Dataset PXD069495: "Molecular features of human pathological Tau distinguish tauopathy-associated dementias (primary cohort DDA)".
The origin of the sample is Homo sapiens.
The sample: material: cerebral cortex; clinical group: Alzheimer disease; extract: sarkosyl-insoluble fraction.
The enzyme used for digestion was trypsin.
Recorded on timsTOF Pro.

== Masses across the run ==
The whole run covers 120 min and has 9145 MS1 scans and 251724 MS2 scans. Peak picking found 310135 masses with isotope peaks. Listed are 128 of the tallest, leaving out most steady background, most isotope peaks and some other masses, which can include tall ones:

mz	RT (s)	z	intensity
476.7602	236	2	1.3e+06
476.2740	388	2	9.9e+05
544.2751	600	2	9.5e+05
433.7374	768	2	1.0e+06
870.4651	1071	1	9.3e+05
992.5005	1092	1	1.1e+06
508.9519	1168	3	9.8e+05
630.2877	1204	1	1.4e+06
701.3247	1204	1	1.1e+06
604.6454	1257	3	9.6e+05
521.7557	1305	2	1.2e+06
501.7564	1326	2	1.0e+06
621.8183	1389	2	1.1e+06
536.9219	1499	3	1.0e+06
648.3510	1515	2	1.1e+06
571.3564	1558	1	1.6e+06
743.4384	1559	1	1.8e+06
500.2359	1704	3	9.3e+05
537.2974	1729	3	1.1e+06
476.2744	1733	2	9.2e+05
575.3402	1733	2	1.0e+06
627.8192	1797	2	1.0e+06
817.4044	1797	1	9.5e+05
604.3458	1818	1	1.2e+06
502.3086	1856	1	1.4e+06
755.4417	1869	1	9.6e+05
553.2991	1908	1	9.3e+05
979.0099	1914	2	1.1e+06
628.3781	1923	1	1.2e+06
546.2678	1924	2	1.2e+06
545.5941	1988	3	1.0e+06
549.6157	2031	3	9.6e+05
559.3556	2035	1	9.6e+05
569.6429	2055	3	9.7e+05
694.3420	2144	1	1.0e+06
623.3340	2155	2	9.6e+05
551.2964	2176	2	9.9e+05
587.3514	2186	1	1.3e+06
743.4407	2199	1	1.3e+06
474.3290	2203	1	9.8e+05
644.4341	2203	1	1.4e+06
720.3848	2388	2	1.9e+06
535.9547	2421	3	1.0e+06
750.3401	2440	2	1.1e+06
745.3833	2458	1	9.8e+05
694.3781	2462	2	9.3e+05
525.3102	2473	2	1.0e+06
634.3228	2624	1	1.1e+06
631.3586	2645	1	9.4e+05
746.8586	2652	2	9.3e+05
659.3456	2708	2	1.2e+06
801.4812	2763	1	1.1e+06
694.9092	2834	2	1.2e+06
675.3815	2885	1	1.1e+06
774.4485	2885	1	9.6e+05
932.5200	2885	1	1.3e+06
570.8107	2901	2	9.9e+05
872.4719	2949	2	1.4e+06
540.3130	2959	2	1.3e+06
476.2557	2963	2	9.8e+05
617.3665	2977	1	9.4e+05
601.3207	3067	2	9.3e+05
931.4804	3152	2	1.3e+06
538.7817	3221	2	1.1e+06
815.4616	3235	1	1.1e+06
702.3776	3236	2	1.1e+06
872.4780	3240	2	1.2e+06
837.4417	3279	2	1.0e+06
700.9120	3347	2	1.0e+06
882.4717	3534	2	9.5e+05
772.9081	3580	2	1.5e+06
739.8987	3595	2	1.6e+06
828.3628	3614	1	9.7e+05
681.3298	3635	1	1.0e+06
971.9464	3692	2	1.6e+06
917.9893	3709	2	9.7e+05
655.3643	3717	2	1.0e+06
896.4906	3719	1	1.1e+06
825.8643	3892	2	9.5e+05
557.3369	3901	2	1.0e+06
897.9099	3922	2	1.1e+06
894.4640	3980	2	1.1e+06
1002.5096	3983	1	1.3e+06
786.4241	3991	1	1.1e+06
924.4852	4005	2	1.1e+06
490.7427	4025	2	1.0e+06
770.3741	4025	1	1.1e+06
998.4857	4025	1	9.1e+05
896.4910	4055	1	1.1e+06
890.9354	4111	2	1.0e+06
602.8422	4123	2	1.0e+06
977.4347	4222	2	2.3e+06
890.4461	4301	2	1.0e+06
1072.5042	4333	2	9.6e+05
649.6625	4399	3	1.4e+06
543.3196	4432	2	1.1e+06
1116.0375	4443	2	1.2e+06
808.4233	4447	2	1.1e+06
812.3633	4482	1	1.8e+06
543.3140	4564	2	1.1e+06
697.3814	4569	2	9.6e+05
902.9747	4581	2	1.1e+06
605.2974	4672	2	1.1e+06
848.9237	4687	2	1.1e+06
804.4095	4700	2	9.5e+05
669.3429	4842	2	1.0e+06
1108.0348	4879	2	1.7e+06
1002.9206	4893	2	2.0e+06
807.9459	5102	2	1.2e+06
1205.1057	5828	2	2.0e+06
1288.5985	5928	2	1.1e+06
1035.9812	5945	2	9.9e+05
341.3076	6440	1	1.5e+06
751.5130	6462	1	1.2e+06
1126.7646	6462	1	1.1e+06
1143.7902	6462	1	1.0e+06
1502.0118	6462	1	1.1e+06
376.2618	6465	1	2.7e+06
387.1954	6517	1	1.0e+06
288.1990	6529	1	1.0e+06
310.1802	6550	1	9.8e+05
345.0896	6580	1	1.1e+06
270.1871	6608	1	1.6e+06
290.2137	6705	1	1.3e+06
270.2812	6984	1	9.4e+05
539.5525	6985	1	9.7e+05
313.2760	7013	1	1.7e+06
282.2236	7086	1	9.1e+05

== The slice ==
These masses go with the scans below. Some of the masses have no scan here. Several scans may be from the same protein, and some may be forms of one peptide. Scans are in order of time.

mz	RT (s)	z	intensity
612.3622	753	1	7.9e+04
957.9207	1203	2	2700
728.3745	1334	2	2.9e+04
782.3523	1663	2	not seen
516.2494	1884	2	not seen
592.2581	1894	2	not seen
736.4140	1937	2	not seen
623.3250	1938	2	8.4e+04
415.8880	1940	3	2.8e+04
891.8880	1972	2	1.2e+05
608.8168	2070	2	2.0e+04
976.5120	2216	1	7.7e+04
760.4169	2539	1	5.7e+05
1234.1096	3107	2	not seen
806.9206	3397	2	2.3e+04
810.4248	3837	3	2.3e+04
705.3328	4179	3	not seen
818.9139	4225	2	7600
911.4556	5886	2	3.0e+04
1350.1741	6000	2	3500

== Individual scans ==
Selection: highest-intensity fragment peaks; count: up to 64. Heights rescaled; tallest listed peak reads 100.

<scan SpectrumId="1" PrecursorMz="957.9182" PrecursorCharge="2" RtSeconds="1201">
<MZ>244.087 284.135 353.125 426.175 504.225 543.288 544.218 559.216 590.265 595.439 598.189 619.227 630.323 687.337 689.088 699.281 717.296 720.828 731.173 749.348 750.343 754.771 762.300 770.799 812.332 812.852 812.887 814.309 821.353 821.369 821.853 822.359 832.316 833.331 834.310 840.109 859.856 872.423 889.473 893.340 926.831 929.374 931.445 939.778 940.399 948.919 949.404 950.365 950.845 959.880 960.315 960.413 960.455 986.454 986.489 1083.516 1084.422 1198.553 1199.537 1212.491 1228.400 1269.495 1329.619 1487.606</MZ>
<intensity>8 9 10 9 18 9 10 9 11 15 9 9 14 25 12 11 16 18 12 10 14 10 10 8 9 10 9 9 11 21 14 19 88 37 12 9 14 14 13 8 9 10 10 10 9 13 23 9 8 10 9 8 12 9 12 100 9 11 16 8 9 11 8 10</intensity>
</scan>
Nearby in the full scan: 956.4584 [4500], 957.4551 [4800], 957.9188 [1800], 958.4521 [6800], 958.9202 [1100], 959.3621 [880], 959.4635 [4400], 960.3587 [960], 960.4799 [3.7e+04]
Labelled peaks: {"y6": 543.288, "y7 +S": 630.323, "y8 +G": 687.337, "y10 +GQ": 872.423, "y12 +GG": 986.454, "y13 +P": 1083.516, "y14 +D": 1198.553, "y17^2+ +GGQ": 720.828, "y18^2+ +G": 749.348, "y20^2+ +GS": 821.369, "b8": 717.296, "b9 +D": 832.316, "b10 +P": 929.374, "y20-NH3^2+": 812.852, "b8-H2O": 699.281, "b9-H2O": 814.309, "precursor-H2O^2+": 948.919, "precursor-NH3^2+": 949.404}
Hits:
* SWGSGGGQDPGGGQGSGGGQPK - highly likely
Source protein: RELT-like protein 2 (RELL2, Q8NC24)

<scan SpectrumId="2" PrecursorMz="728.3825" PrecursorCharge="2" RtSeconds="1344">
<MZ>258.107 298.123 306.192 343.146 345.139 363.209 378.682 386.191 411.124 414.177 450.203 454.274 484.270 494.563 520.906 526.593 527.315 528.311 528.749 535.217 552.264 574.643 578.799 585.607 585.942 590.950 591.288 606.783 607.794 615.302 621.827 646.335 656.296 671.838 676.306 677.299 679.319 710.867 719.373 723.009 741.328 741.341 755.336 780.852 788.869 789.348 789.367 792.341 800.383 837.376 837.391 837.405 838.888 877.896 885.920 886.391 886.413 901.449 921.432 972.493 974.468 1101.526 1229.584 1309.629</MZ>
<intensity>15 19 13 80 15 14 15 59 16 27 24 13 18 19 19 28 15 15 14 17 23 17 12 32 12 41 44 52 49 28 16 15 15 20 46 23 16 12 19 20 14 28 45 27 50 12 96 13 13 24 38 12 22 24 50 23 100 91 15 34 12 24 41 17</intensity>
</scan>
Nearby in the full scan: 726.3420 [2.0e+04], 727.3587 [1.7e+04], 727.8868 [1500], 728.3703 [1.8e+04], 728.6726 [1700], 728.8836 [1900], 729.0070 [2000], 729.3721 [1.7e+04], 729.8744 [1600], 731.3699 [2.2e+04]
Labelled peaks: {"y3 +C[+71.0371]EK": 450.203, "y5 +PE": 676.306, "y7 +PK": 901.449, "y8 +A": 972.493, "y9 +E": 1101.526, "y10 +Q": 1229.584, "y10^2+": 615.302, "y11^2+ +I": 671.838, "b4": 484.270, "b11": 1309.629, "y10-NH3^2+": 606.783, "precursor-H2O^2+": 719.373, "int(PKPEC[+71.0371]E)": 755.336}
Hits:
* LIQEAPKPEC[+71.0371]EK - almost certain
Source protein: C4b-binding protein beta chain (C4BPB, P20851)

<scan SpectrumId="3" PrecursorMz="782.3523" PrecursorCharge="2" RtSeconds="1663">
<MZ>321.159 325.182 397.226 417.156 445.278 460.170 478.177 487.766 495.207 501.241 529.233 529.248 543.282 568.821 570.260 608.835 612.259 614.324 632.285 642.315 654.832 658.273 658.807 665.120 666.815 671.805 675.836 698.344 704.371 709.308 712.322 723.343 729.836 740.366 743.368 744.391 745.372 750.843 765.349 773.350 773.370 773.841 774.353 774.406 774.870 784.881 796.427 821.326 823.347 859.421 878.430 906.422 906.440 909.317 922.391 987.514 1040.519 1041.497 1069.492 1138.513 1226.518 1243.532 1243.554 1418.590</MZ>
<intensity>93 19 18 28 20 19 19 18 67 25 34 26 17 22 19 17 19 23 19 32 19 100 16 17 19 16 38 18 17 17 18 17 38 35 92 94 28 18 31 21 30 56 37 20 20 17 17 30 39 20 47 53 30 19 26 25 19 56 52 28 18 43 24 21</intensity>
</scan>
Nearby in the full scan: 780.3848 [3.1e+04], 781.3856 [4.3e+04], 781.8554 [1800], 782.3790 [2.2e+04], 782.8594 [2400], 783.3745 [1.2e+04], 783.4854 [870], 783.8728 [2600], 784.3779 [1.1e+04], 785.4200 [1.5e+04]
Labelled peaks: {"y2 +C[+71.0371]K": 321.159, "y3 +C[+71.0371]": 495.207, "y4 +Y": 658.273, "y5 +Y": 821.326, "y6 +T": 922.391, "b4": 529.233, "b5 +L": 642.315, "b6 +T": 743.368, "b7 +Y": 906.440, "b8 +Y": 1069.492, "b9 +C[+71.0371]": 1243.532, "b10^2+ +C[+71.0371]": 709.308, "y3-NH3": 478.177, "b9-NH3": 1226.518, "a4": 501.241, "a5": 614.324, "a7": 878.430, "a8": 1041.497, "precursor-H2O^2+": 773.350, "precursor-NH3^2+": 773.841}
Hits:
* RENELTYYC[+71.0371]C[+71.0371]K - almost certain
Source protein: CD59 glycoprotein (CD59, P13987)

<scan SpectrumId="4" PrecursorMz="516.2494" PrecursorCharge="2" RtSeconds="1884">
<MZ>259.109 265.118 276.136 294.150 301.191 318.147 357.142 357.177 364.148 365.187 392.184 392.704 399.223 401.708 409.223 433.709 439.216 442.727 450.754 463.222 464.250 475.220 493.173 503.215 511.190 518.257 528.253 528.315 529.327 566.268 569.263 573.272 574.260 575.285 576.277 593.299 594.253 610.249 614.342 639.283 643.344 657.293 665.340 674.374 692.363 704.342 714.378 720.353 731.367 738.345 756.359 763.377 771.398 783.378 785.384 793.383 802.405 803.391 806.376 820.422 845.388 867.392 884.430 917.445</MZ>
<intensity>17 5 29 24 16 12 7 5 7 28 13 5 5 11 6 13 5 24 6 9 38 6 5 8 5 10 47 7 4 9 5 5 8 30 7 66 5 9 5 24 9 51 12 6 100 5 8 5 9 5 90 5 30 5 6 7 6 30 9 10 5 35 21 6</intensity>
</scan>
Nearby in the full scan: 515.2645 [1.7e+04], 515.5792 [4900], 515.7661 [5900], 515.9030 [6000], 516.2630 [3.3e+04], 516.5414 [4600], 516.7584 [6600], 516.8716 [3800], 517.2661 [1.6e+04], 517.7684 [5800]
Labelled peaks: {"y2 +M[+15.9949]K": 294.150, "y3 +A": 365.187, "y4 +Y": 528.253, "y5 +E": 657.293, "y6 +V": 756.359, "y7 +Q": 884.430, "b2 +FQ": 276.136, "b6": 738.345, "y3-CH4SO": 301.191, "y4-CH4SO": 464.250, "y5-CH4SO": 593.299, "y5-H2O": 639.283, "y6-CH4SO": 692.363, "y7-CH4SO": 820.422, "y7-NH3": 867.392, "y7-H2O^2+": 433.709, "b2-NH3": 259.109, "int(QVE)": 357.177, "int(VEY)": 392.184, "int(VEYA)": 463.222, "int(EYAM[+15.9949])": 511.190}
Hits:
* FQVEYAM[+15.9949]K - almost certain
Source protein: Proteasome subunit alpha type-3 (PSMA3, P25788)

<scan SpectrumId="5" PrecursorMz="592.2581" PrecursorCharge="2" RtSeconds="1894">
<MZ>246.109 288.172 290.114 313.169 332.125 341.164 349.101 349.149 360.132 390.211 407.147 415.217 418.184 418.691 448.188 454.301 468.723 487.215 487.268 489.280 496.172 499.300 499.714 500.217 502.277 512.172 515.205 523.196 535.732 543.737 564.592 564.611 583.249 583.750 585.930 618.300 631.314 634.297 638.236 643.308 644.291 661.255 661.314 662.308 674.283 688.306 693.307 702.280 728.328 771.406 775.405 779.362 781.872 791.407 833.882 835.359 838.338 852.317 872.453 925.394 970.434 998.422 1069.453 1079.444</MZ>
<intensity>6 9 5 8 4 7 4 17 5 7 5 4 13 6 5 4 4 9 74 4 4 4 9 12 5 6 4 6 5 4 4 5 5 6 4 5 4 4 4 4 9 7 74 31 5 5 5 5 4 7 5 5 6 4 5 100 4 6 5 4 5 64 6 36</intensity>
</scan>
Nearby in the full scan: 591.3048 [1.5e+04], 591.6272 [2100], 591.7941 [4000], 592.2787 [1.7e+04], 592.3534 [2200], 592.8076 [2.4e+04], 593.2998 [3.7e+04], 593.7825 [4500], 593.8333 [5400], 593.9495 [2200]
Labelled peaks: {"y3 +GWK": 390.211, "y4 +P": 487.268, "y5 +C[+71.0371]": 661.314, "y6 +C[+71.0371]": 835.359, "y6^2+": 418.184, "y7 +Y": 998.422, "y7^2+": 499.714, "y8 +A": 1069.453, "b3 +NAY": 349.149, "b4 +C[+71.0371]": 523.196, "y5-NH3": 644.291, "b3-NH3": 332.125, "precursor-H2O^2+": 583.249, "precursor-NH3^2+": 583.750, "int(C[+71.0371]C[+71.0371])": 349.101, "int(C[+71.0371]PGW)": 515.205}
Hits:
* NAYC[+71.0371]C[+71.0371]PGWK - almost certain
Source protein: Fibrillin-1 (FBN1, P35555)

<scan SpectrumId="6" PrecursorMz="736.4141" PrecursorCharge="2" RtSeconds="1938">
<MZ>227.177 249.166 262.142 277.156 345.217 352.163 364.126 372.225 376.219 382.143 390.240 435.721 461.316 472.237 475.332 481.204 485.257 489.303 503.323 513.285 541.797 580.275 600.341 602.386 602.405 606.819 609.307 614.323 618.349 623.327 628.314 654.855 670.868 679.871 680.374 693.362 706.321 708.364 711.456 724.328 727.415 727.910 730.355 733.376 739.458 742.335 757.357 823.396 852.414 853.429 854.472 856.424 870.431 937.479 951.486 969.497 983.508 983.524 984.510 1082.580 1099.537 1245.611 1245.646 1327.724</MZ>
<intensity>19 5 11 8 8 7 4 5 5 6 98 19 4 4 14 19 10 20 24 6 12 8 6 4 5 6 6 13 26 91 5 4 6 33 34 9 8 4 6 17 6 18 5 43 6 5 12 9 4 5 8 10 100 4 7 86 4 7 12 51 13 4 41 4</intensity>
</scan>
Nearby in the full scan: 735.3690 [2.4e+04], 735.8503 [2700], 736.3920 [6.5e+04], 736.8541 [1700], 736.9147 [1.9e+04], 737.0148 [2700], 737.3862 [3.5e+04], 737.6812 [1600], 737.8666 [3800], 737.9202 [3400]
Labelled peaks: {"y2 +DK": 262.142, "y4 +VK": 489.303, "y5 +E": 618.349, "y6 +D": 733.376, "y7 +H": 870.431, "y7^2+": 435.721, "y8 +V": 969.497, "y8^2+": 485.257, "y10 +YI": 1245.646, "y10^2+": 623.327, "y11^2+ +I": 679.871, "b2 +II": 227.177, "b3 +Y": 390.240, "b4 +I": 503.323, "b5 +V": 602.386, "b6 +H": 739.458, "b7 +D": 854.472, "b8 +E": 983.524, "b9 +V": 1082.580, "b9^2+": 541.797, "y5-H2O": 600.341, "y7-H2O": 852.414, "y8-H2O": 951.486, "y10-H2O^2+": 614.323, "y11-H2O^2+": 670.868, "b3-H2O": 372.225, "b11-NH3^2+": 654.855, "a4": 475.332, "a6": 711.456, "precursor-H2O^2+": 727.415, "precursor-NH3^2+": 727.910, "int(IY)": 277.156, "int(VHD)": 352.163, "int(VHDE)": 481.204, "int(YIVH)": 513.285, "y11^2+ isotope": 680.374}
Hits:
* IIYIVHDEVKDK - almost certain
Source protein: Proteasome subunit alpha type-3 (PSMA3, P25788)

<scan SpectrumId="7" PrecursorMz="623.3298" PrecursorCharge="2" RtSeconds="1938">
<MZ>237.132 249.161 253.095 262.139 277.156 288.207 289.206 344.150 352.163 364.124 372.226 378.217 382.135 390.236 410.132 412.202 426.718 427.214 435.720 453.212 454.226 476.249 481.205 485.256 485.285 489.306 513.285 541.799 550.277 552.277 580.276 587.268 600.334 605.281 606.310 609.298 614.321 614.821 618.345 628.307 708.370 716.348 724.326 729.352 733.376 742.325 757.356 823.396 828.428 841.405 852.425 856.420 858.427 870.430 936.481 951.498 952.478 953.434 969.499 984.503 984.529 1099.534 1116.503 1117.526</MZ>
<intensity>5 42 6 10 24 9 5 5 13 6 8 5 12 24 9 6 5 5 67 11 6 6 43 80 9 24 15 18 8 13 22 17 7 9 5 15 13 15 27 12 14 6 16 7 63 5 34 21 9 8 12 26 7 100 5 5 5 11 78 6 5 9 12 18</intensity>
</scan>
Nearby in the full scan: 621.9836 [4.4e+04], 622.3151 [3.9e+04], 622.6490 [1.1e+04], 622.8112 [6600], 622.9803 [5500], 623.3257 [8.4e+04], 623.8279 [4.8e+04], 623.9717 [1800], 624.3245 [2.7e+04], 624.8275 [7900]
Against scan 6, the neutral mass is about 226.17 Da lighter. Recurring here: that scan's y2, y4, y5, y6, y7, y7^2+, y8 and y8^2+. Moved by the same mass: scan 6's b4 to 277.156 (b2 here), b6 to 513.285 (b4 here), b7 to 628.307 (b5 here), b8 to 757.356 (b6 here), b9 to 856.420 (b7 here).
Labelled peaks: {"y2 +DK": 262.139, "y3 +K": 390.236, "y4 +V": 489.306, "y5 +E": 618.345, "y6 +D": 733.376, "y7 +H": 870.430, "y7^2+": 435.720, "y8 +V": 969.499, "y8^2+": 485.256, "y9^2+ +I": 541.799, "b2 +YI": 277.156, "b4 +VH": 513.285, "b5 +D": 628.307, "b6 +E": 757.356, "b7 +V": 856.420, "b8 +K": 984.503, "b9 +D": 1099.534, "b9^2+": 550.277, "y3-H2O": 372.226, "y5-H2O": 600.334, "y6-NH3": 716.348, "y7-H2O": 852.425, "y7-H2O^2+": 426.718, "y7-NH3^2+": 427.214, "y8-H2O": 951.498, "y8-NH3": 952.478, "y8-H2O^2+": 476.249, "a2": 249.161, "a4": 485.285, "a7": 828.428, "precursor-H2O^2+": 614.321, "precursor-NH3^2+": 614.821, "int(HD)": 253.095, "int(VHD)": 352.163, "int(HDE-H2O)": 364.124, "int(HDE)": 382.135, "int(VHDE)": 481.205}
Hits:
* YIVHDEVKDK - almost certain
Source protein: Proteasome subunit alpha type-3 (PSMA3, P25788)

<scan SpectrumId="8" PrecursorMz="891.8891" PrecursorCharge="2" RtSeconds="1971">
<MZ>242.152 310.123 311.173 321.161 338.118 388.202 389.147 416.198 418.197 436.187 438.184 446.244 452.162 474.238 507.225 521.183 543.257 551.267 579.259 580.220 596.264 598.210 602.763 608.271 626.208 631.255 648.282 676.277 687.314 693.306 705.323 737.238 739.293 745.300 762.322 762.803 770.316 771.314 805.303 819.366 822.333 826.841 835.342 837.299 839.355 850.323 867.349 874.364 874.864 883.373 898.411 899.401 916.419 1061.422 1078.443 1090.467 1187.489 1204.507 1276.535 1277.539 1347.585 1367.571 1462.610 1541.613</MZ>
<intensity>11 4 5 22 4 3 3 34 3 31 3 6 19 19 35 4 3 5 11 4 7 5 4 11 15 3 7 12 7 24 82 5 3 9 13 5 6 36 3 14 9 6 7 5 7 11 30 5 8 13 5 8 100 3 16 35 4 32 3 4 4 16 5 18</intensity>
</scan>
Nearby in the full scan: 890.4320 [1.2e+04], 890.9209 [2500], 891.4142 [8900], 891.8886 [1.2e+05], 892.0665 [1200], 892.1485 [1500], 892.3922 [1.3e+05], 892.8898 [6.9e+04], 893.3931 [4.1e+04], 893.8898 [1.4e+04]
Labelled peaks: {"y2 +C[+71.0371]K": 321.161, "y3 +D": 436.187, "y4 +A": 507.225, "y5 +T": 608.271, "y6 +P": 705.323, "y7 +N": 819.366, "y8 +P": 916.419, "y9 +C[+71.0371]": 1090.467, "y10 +N": 1204.507, "y10^2+": 602.763, "y11 +Y": 1367.571, "y12 +C[+71.0371]": 1541.613, "y12^2+": 771.314, "y13^2+ +Q": 835.342, "b2 +LQ": 242.152, "b3 +C[+71.0371]": 416.198, "b4 +Y": 579.259, "b5 +N": 693.306, "b6 +C[+71.0371]": 867.349, "b8 +PN": 1078.443, "b10 +PT": 1276.535, "b11 +A": 1347.585, "b12 +D": 1462.610, "y6-H2O": 687.314, "y8-H2O": 898.411, "y8-NH3": 899.401, "y10-NH3": 1187.489, "y12-NH3^2+": 762.803, "b5-NH3": 676.277, "b6-NH3": 850.323, "b8-NH3": 1061.422, "a3": 388.202, "a4": 551.267, "a6": 839.355, "precursor-NH3^2+": 883.373, "int(C[+71.0371]Y-CO)": 310.123, "int(C[+71.0371]Y)": 338.118, "int(C[+71.0371]YN)": 452.162, "int(QC[+71.0371]YN)": 580.220, "int(PNPTAD)": 596.264, "int(C[+71.0371]YNC[+71.0371])": 626.208, "b10 isotope": 1277.539}
Hits:
* LQC[+71.0371]YNC[+71.0371]PNPTADC[+71.0371]K - almost certain
Source protein: CD59 glycoprotein (CD59, P13987)

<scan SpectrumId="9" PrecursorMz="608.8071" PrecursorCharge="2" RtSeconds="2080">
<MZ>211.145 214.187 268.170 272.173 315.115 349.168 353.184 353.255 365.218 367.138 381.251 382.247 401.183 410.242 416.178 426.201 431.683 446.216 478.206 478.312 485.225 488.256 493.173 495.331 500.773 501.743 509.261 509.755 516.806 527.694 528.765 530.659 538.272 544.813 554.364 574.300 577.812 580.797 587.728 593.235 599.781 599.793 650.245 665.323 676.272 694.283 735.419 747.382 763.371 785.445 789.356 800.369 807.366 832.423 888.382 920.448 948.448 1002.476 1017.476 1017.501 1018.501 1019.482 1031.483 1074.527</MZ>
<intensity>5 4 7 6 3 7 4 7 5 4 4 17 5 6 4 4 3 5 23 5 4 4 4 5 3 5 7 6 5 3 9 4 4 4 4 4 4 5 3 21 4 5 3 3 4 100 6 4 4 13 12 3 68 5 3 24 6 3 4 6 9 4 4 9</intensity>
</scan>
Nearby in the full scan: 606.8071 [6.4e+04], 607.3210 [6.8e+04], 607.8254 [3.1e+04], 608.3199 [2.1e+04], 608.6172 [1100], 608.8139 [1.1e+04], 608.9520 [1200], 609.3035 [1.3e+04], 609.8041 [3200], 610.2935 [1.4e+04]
Labelled peaks: {"y2 +C[+71.0371]R": 349.168, "y3 +E": 478.206, "y4 +D": 593.235, "y5 +T": 694.283, "y6 +L": 807.366, "y7 +L": 920.448, "y8 +P": 1017.501, "y8^2+": 509.261, "y9 +G": 1074.527, "b5": 410.242, "y5-H2O": 676.272, "y6-H2O": 789.356, "y9-H2O^2+": 528.765, "a5": 382.247, "precursor-H2O^2+": 599.793, "int(PL)": 211.145, "int(GPLL)": 381.251}
Hits:
* AAGPLLTDEC[+71.0371]R - almost certain
Source protein: ADP-ribose glycohydrolase MACROD1 (MACROD1, Q9BQ69)

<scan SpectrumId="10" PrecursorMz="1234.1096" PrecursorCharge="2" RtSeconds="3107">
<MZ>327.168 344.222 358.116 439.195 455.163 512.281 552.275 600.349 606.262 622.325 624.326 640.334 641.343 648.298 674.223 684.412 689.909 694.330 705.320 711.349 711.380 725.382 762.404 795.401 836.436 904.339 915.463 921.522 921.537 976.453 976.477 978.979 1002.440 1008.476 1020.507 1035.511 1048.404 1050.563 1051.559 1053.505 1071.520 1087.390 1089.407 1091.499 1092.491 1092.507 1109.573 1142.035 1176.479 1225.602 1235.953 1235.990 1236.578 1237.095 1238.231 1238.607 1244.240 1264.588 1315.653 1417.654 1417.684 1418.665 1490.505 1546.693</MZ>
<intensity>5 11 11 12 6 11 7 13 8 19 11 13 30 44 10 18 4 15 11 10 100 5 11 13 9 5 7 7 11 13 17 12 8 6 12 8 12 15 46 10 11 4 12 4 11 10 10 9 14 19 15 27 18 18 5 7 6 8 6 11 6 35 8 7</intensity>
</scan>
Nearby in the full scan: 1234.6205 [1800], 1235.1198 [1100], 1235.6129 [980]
Labelled peaks: {"y5": 648.298, "y9": 976.477, "y10 +D": 1091.499, "y13 +PTQ": 1417.654, "y14 +E": 1546.693, "y22^2+": 1142.035, "b6": 512.281, "b7 +Q": 640.334, "b8 +A": 711.380, "b10 +PL": 921.522, "b11 +E": 1050.563, "b7-H2O": 622.325, "precursor-NH3^2+": 1225.602}
Hits:
* LAAAQGQAPLEPTQDGSAIETC[+71.0371]PK - highly likely
Source protein: Elongation factor-like GTPase 1 (EFL1, Q7Z2Z2)

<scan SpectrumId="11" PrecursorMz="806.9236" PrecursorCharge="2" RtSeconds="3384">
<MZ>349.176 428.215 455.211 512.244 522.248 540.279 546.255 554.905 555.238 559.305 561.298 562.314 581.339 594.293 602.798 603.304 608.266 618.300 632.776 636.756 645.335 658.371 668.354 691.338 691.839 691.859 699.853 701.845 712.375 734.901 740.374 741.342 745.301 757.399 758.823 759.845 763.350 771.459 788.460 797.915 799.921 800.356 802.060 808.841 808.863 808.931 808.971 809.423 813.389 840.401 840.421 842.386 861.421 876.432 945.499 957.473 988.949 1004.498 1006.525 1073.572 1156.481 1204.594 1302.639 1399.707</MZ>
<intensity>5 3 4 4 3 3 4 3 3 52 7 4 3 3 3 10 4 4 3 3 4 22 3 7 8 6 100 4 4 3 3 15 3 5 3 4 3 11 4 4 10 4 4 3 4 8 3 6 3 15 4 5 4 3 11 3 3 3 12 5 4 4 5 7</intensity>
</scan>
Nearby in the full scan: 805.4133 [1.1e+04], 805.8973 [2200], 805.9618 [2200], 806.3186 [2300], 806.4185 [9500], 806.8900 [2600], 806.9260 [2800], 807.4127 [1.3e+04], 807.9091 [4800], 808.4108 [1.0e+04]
Labelled peaks: {"y4": 559.305, "y5 +V": 658.371, "y6 +I": 771.459, "y7 +C[+71.0371]": 945.499, "y8 +Q": 1073.572, "y12^2+": 699.853, "b6": 540.279, "b8 +QC[+71.0371]": 842.386, "y12-NH3^2+": 691.338, "precursor-H2O^2+": 797.915, "y12-NH3^2+ isotope": 691.839}
Hits:
* TLPGGNQC[+71.0371]IVPIC[+71.0371]R - highly likely
Source protein: Fibrillin-1 (FBN1, P35555) (or a close relative)

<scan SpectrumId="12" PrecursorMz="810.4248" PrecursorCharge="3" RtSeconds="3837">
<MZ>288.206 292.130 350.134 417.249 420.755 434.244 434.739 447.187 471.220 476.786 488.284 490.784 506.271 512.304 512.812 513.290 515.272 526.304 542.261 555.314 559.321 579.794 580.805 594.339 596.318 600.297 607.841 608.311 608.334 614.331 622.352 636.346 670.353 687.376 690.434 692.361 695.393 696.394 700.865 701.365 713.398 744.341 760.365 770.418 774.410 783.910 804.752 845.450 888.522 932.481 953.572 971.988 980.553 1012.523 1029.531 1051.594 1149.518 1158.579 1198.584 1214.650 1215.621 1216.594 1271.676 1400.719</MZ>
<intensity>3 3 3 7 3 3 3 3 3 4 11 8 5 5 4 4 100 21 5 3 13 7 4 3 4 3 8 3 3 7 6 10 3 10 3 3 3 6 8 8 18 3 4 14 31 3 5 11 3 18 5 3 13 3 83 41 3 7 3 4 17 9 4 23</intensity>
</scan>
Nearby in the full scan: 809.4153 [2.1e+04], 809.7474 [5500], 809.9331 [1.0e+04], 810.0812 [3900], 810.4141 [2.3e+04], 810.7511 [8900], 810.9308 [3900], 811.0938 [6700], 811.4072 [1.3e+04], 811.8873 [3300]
Labelled peaks: {"y2 +LR": 288.206, "y3 +E": 417.249, "y4 +A": 488.284, "y5 +A": 559.321, "y6 +Q": 687.376, "y7 +S": 774.410, "y8 +A": 845.450, "y9 +S": 932.481, "y10 +P": 1029.531, "y10^2+": 515.272, "y11 +E": 1158.579, "y11^2+": 579.794, "y12^2+ +G": 608.311, "b4": 513.290, "b5 +T": 614.331, "b6 +V": 713.398, "b7 +G": 770.418, "b8^2+ +P": 434.244, "b9 +I": 980.553, "b9^2+": 490.784, "b10 +A": 1051.594, "b10^2+": 526.304, "b11 +Y": 1214.650, "b11^2+": 607.841, "b12 +G": 1271.676, "b12^2+": 636.346, "b13 +E": 1400.719, "b13^2+": 700.865, "y6-NH3": 670.353, "y10-NH3": 1012.523, "y10-H2O^2+": 506.271, "y12-NH3": 1198.584, "b5-H2O": 596.318, "b6-H2O": 695.393, "b15-H2O^2+": 783.910, "precursor-NH3^3+": 804.752, "int(AYG)": 292.130, "int(YGE)": 350.134, "int(YGEP)": 447.187, "int(PSASQ)": 471.220, "int(PSASQA)": 542.261, "b13^2+ isotope": 701.365}
Hits:
* YVIHTVGPIAYGEPSASQAAELR - almost certain
Source protein: ADP-ribose glycohydrolase MACROD1 (MACROD1, Q9BQ69)

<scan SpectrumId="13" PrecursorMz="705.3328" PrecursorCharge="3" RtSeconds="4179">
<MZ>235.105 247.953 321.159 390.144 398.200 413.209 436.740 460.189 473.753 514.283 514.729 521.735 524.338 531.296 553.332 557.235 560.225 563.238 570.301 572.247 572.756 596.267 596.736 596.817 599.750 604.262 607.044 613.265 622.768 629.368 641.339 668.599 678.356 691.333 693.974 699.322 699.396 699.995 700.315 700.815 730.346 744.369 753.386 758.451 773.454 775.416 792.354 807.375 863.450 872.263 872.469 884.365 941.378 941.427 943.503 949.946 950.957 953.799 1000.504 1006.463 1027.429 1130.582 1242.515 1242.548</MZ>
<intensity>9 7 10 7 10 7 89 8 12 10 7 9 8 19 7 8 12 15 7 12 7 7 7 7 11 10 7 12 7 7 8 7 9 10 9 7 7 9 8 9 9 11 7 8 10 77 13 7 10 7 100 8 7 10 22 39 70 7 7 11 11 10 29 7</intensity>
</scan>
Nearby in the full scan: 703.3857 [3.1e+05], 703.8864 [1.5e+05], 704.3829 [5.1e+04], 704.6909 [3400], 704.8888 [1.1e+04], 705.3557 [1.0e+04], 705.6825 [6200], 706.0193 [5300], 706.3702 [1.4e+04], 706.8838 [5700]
Labelled peaks: {"y2 +C[+71.0371]K": 321.159, "y4 +PI": 531.296, "y5 +F": 678.356, "y6 +P": 775.416, "y7 +P": 872.469, "y7^2+": 436.740, "y8 +A": 943.503, "y15^2+": 949.946, "b3 +SQC[+71.0371]": 390.144, "b7": 884.365, "b10 +TWA": 1242.515, "b13^2+ +PPF": 792.354, "y15-NH3^2+": 941.427, "precursor-H2O^3+": 699.322}
Hits:
* SQC[+71.0371]LEDHTWAPPFPIC[+71.0371]K - almost certain
Source protein: C4b-binding protein beta chain (C4BPB, P20851)

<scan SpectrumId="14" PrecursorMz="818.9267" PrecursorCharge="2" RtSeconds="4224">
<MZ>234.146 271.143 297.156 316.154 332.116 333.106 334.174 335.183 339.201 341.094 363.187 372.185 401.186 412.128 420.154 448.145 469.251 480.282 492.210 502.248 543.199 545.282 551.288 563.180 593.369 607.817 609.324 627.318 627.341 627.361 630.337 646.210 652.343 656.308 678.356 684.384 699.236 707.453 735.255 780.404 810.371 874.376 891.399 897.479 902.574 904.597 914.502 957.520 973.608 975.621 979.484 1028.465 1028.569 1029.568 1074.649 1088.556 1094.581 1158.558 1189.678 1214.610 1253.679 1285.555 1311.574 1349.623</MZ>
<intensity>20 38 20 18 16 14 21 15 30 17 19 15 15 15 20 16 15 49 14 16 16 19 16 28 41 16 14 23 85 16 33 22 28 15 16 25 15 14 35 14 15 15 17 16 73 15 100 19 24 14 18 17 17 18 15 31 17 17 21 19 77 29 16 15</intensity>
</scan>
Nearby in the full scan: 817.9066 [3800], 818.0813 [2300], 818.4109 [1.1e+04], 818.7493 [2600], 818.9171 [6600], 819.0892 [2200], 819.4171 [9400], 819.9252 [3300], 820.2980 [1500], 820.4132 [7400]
Labelled peaks: {"y2 +SK": 234.146, "y4 +FV": 480.282, "y5 +I": 593.369, "y8 +PVI": 902.574, "y9 +A": 973.608, "y10 +T": 1074.649, "y11 +D": 1189.678, "b4": 448.145, "b5 +D": 563.180, "b7 +TA": 735.255, "b6-H2O": 646.210, "a4": 420.154, "int(FVS)": 334.174}
Hits:
* C[+71.0371]GSEDTAPVIIFVSK - almost certain
Source protein: Elongation factor-like GTPase 1 (EFL1, Q7Z2Z2)
Probably mixed in: GVNLPGAAVDLPAVSEK/2 at m/z 818.95, with y3 363.187, y9 957.520, y10 1028.569, y13 1253.679

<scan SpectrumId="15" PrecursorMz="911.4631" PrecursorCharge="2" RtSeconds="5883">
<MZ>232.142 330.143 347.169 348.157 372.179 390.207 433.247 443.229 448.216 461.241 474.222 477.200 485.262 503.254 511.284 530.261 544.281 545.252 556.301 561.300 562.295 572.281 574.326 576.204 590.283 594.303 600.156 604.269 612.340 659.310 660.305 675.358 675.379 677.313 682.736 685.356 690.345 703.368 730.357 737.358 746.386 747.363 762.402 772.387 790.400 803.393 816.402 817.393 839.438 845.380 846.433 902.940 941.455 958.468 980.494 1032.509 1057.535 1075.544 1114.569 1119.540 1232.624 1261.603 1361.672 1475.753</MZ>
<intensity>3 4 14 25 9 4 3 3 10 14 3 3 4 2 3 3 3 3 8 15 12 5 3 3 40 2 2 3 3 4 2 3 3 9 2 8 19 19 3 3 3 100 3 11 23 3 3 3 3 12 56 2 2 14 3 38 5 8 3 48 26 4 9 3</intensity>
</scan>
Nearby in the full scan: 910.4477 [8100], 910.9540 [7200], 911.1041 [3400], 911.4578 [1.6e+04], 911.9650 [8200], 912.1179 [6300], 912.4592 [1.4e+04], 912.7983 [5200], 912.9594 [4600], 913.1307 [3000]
Labelled peaks: {"y2 +GR": 232.142, "y3 +N[+0.9840]": 347.169, "y4 +T": 448.216, "y5 +L": 561.300, "y6 +E": 690.345, "y7 +G": 747.363, "y8 +V": 846.433, "y9 +W": 1032.509, "y10 +S": 1119.540, "y11 +L": 1232.624, "y12 +E": 1361.672, "b3 +AFE": 348.157, "b4 +L": 461.241, "b5 +E": 590.283, "b6 +L": 703.368, "b7 +S": 790.400, "b9 +WV": 1075.544, "b11 +GE": 1261.603, "b13 +LT": 1475.753, "y5-NH3": 544.281, "b3-H2O": 330.143, "b4-H2O": 443.229, "b5-H2O": 572.281, "b6-H2O": 685.356, "b7-H2O": 772.387, "b8-H2O": 958.468, "b9-H2O": 1057.535, "b10-H2O": 1114.569, "a4": 433.247, "a7": 762.402, "precursor-NH3^2+": 902.940, "int(ELE)": 372.179, "int(ELEL)": 485.262}
Hits:
* AFELELSWVGELTN[+0.9840]GR - almost certain
Source protein: Proteasome subunit alpha type-3 (PSMA3, P25788)

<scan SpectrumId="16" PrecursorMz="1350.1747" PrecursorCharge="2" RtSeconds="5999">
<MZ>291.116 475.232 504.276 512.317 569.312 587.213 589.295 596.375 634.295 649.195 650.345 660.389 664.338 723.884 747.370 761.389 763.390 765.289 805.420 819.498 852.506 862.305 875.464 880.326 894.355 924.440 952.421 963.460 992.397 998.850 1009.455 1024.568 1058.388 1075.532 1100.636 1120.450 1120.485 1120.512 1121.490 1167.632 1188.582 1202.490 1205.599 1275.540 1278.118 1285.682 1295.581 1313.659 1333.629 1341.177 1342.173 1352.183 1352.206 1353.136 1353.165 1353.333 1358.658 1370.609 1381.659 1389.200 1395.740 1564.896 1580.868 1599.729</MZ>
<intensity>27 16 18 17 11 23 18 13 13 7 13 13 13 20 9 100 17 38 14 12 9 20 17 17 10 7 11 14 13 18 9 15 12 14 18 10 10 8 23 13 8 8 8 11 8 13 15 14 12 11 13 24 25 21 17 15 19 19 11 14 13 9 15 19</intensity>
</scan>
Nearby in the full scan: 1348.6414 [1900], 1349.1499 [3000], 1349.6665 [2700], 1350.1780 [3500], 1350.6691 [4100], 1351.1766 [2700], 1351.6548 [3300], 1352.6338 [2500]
Labelled peaks: {"y6": 664.338, "y7 +P": 761.389, "y10 +LLL": 1100.636, "b6": 765.289, "b8 +NI": 992.397, "b9 +Q": 1120.485, "b14": 1599.729, "b5-NH3": 649.195, "b7-NH3": 862.305, "precursor-H2O^2+": 1341.177, "int(FNVN)": 475.232}
Hits:
* DDC[+71.0371]FNVNIQPPVGELLLPVAMSEK - highly likely
Source protein: AP-3 complex subunit beta-1 (AP3B1, O00203)

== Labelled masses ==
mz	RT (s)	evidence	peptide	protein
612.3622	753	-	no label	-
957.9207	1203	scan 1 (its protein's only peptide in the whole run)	SWGSGGGQDPGGGQGSGGGQPK	RELL2 (rests on one peptide)
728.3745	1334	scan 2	LIQEAPKPEC[+71.0371]EK	C4BPB
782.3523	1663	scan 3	RENELTYYC[+71.0371]C[+71.0371]K	CD59
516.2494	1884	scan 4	FQVEYAM[+15.9949]K	PSMA3
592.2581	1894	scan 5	NAYC[+71.0371]C[+71.0371]PGWK	FBN1
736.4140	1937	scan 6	IIYIVHDEVKDK	PSMA3
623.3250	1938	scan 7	YIVHDEVKDK	PSMA3
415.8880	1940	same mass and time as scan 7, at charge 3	YIVHDEVKDK	PSMA3
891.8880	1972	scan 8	LQC[+71.0371]YNC[+71.0371]PNPTADC[+71.0371]K	CD59
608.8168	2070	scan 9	AAGPLLTDEC[+71.0371]R	MACROD1
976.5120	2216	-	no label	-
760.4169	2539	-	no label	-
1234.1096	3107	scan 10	LAAAQGQAPLEPTQDGSAIETC[+71.0371]PK	EFL1
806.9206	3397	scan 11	TLPGGNQC[+71.0371]IVPIC[+71.0371]R	FBN1 (or a close relative)
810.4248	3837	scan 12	YVIHTVGPIAYGEPSASQAAELR	MACROD1
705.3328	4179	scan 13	SQC[+71.0371]LEDHTWAPPFPIC[+71.0371]K	C4BPB
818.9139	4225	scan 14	C[+71.0371]GSEDTAPVIIFVSK	EFL1
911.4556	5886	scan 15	AFELELSWVGELTN[+0.9840]GR	PSMA3
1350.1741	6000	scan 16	DDC[+71.0371]FNVNIQPPVGELLLPVAMSEK	AP3B1

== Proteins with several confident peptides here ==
- Scans 2 and 13: 2 peptides of C4b-binding protein beta chain (C4BPB, P20851). These scans cover residues 119-135 and 193-204 of its 252 residues.
- Scans 3 and 8: 2 peptides of CD59 glycoprotein (CD59, P13987). These scans cover residues 26-39 and 80-90 of its 128 residues.
- Scans 4, 6, 7 and 15: 4 peptides of Proteasome subunit alpha type-3 (PSMA3, P25788). These scans cover residues 22-29 and 197-224 of its 255 residues.
- Scans 5 and 11: 2 peptides of Fibrillin-1 (FBN1, P35555). These scans cover residues 64-86 of its 2871 residues. 1 of the peptides could also come from a close relative.
- Scans 9 and 12: 2 peptides of ADP-ribose glycohydrolase MACROD1 (MACROD1, Q9BQ69). These scans cover residues 190-200 and 222-244 of its 325 residues.
- Scans 10 and 14: 2 peptides of Elongation factor-like GTPase 1 (EFL1, Q7Z2Z2). These scans cover residues 402-416 and 453-476 of its 1120 residues.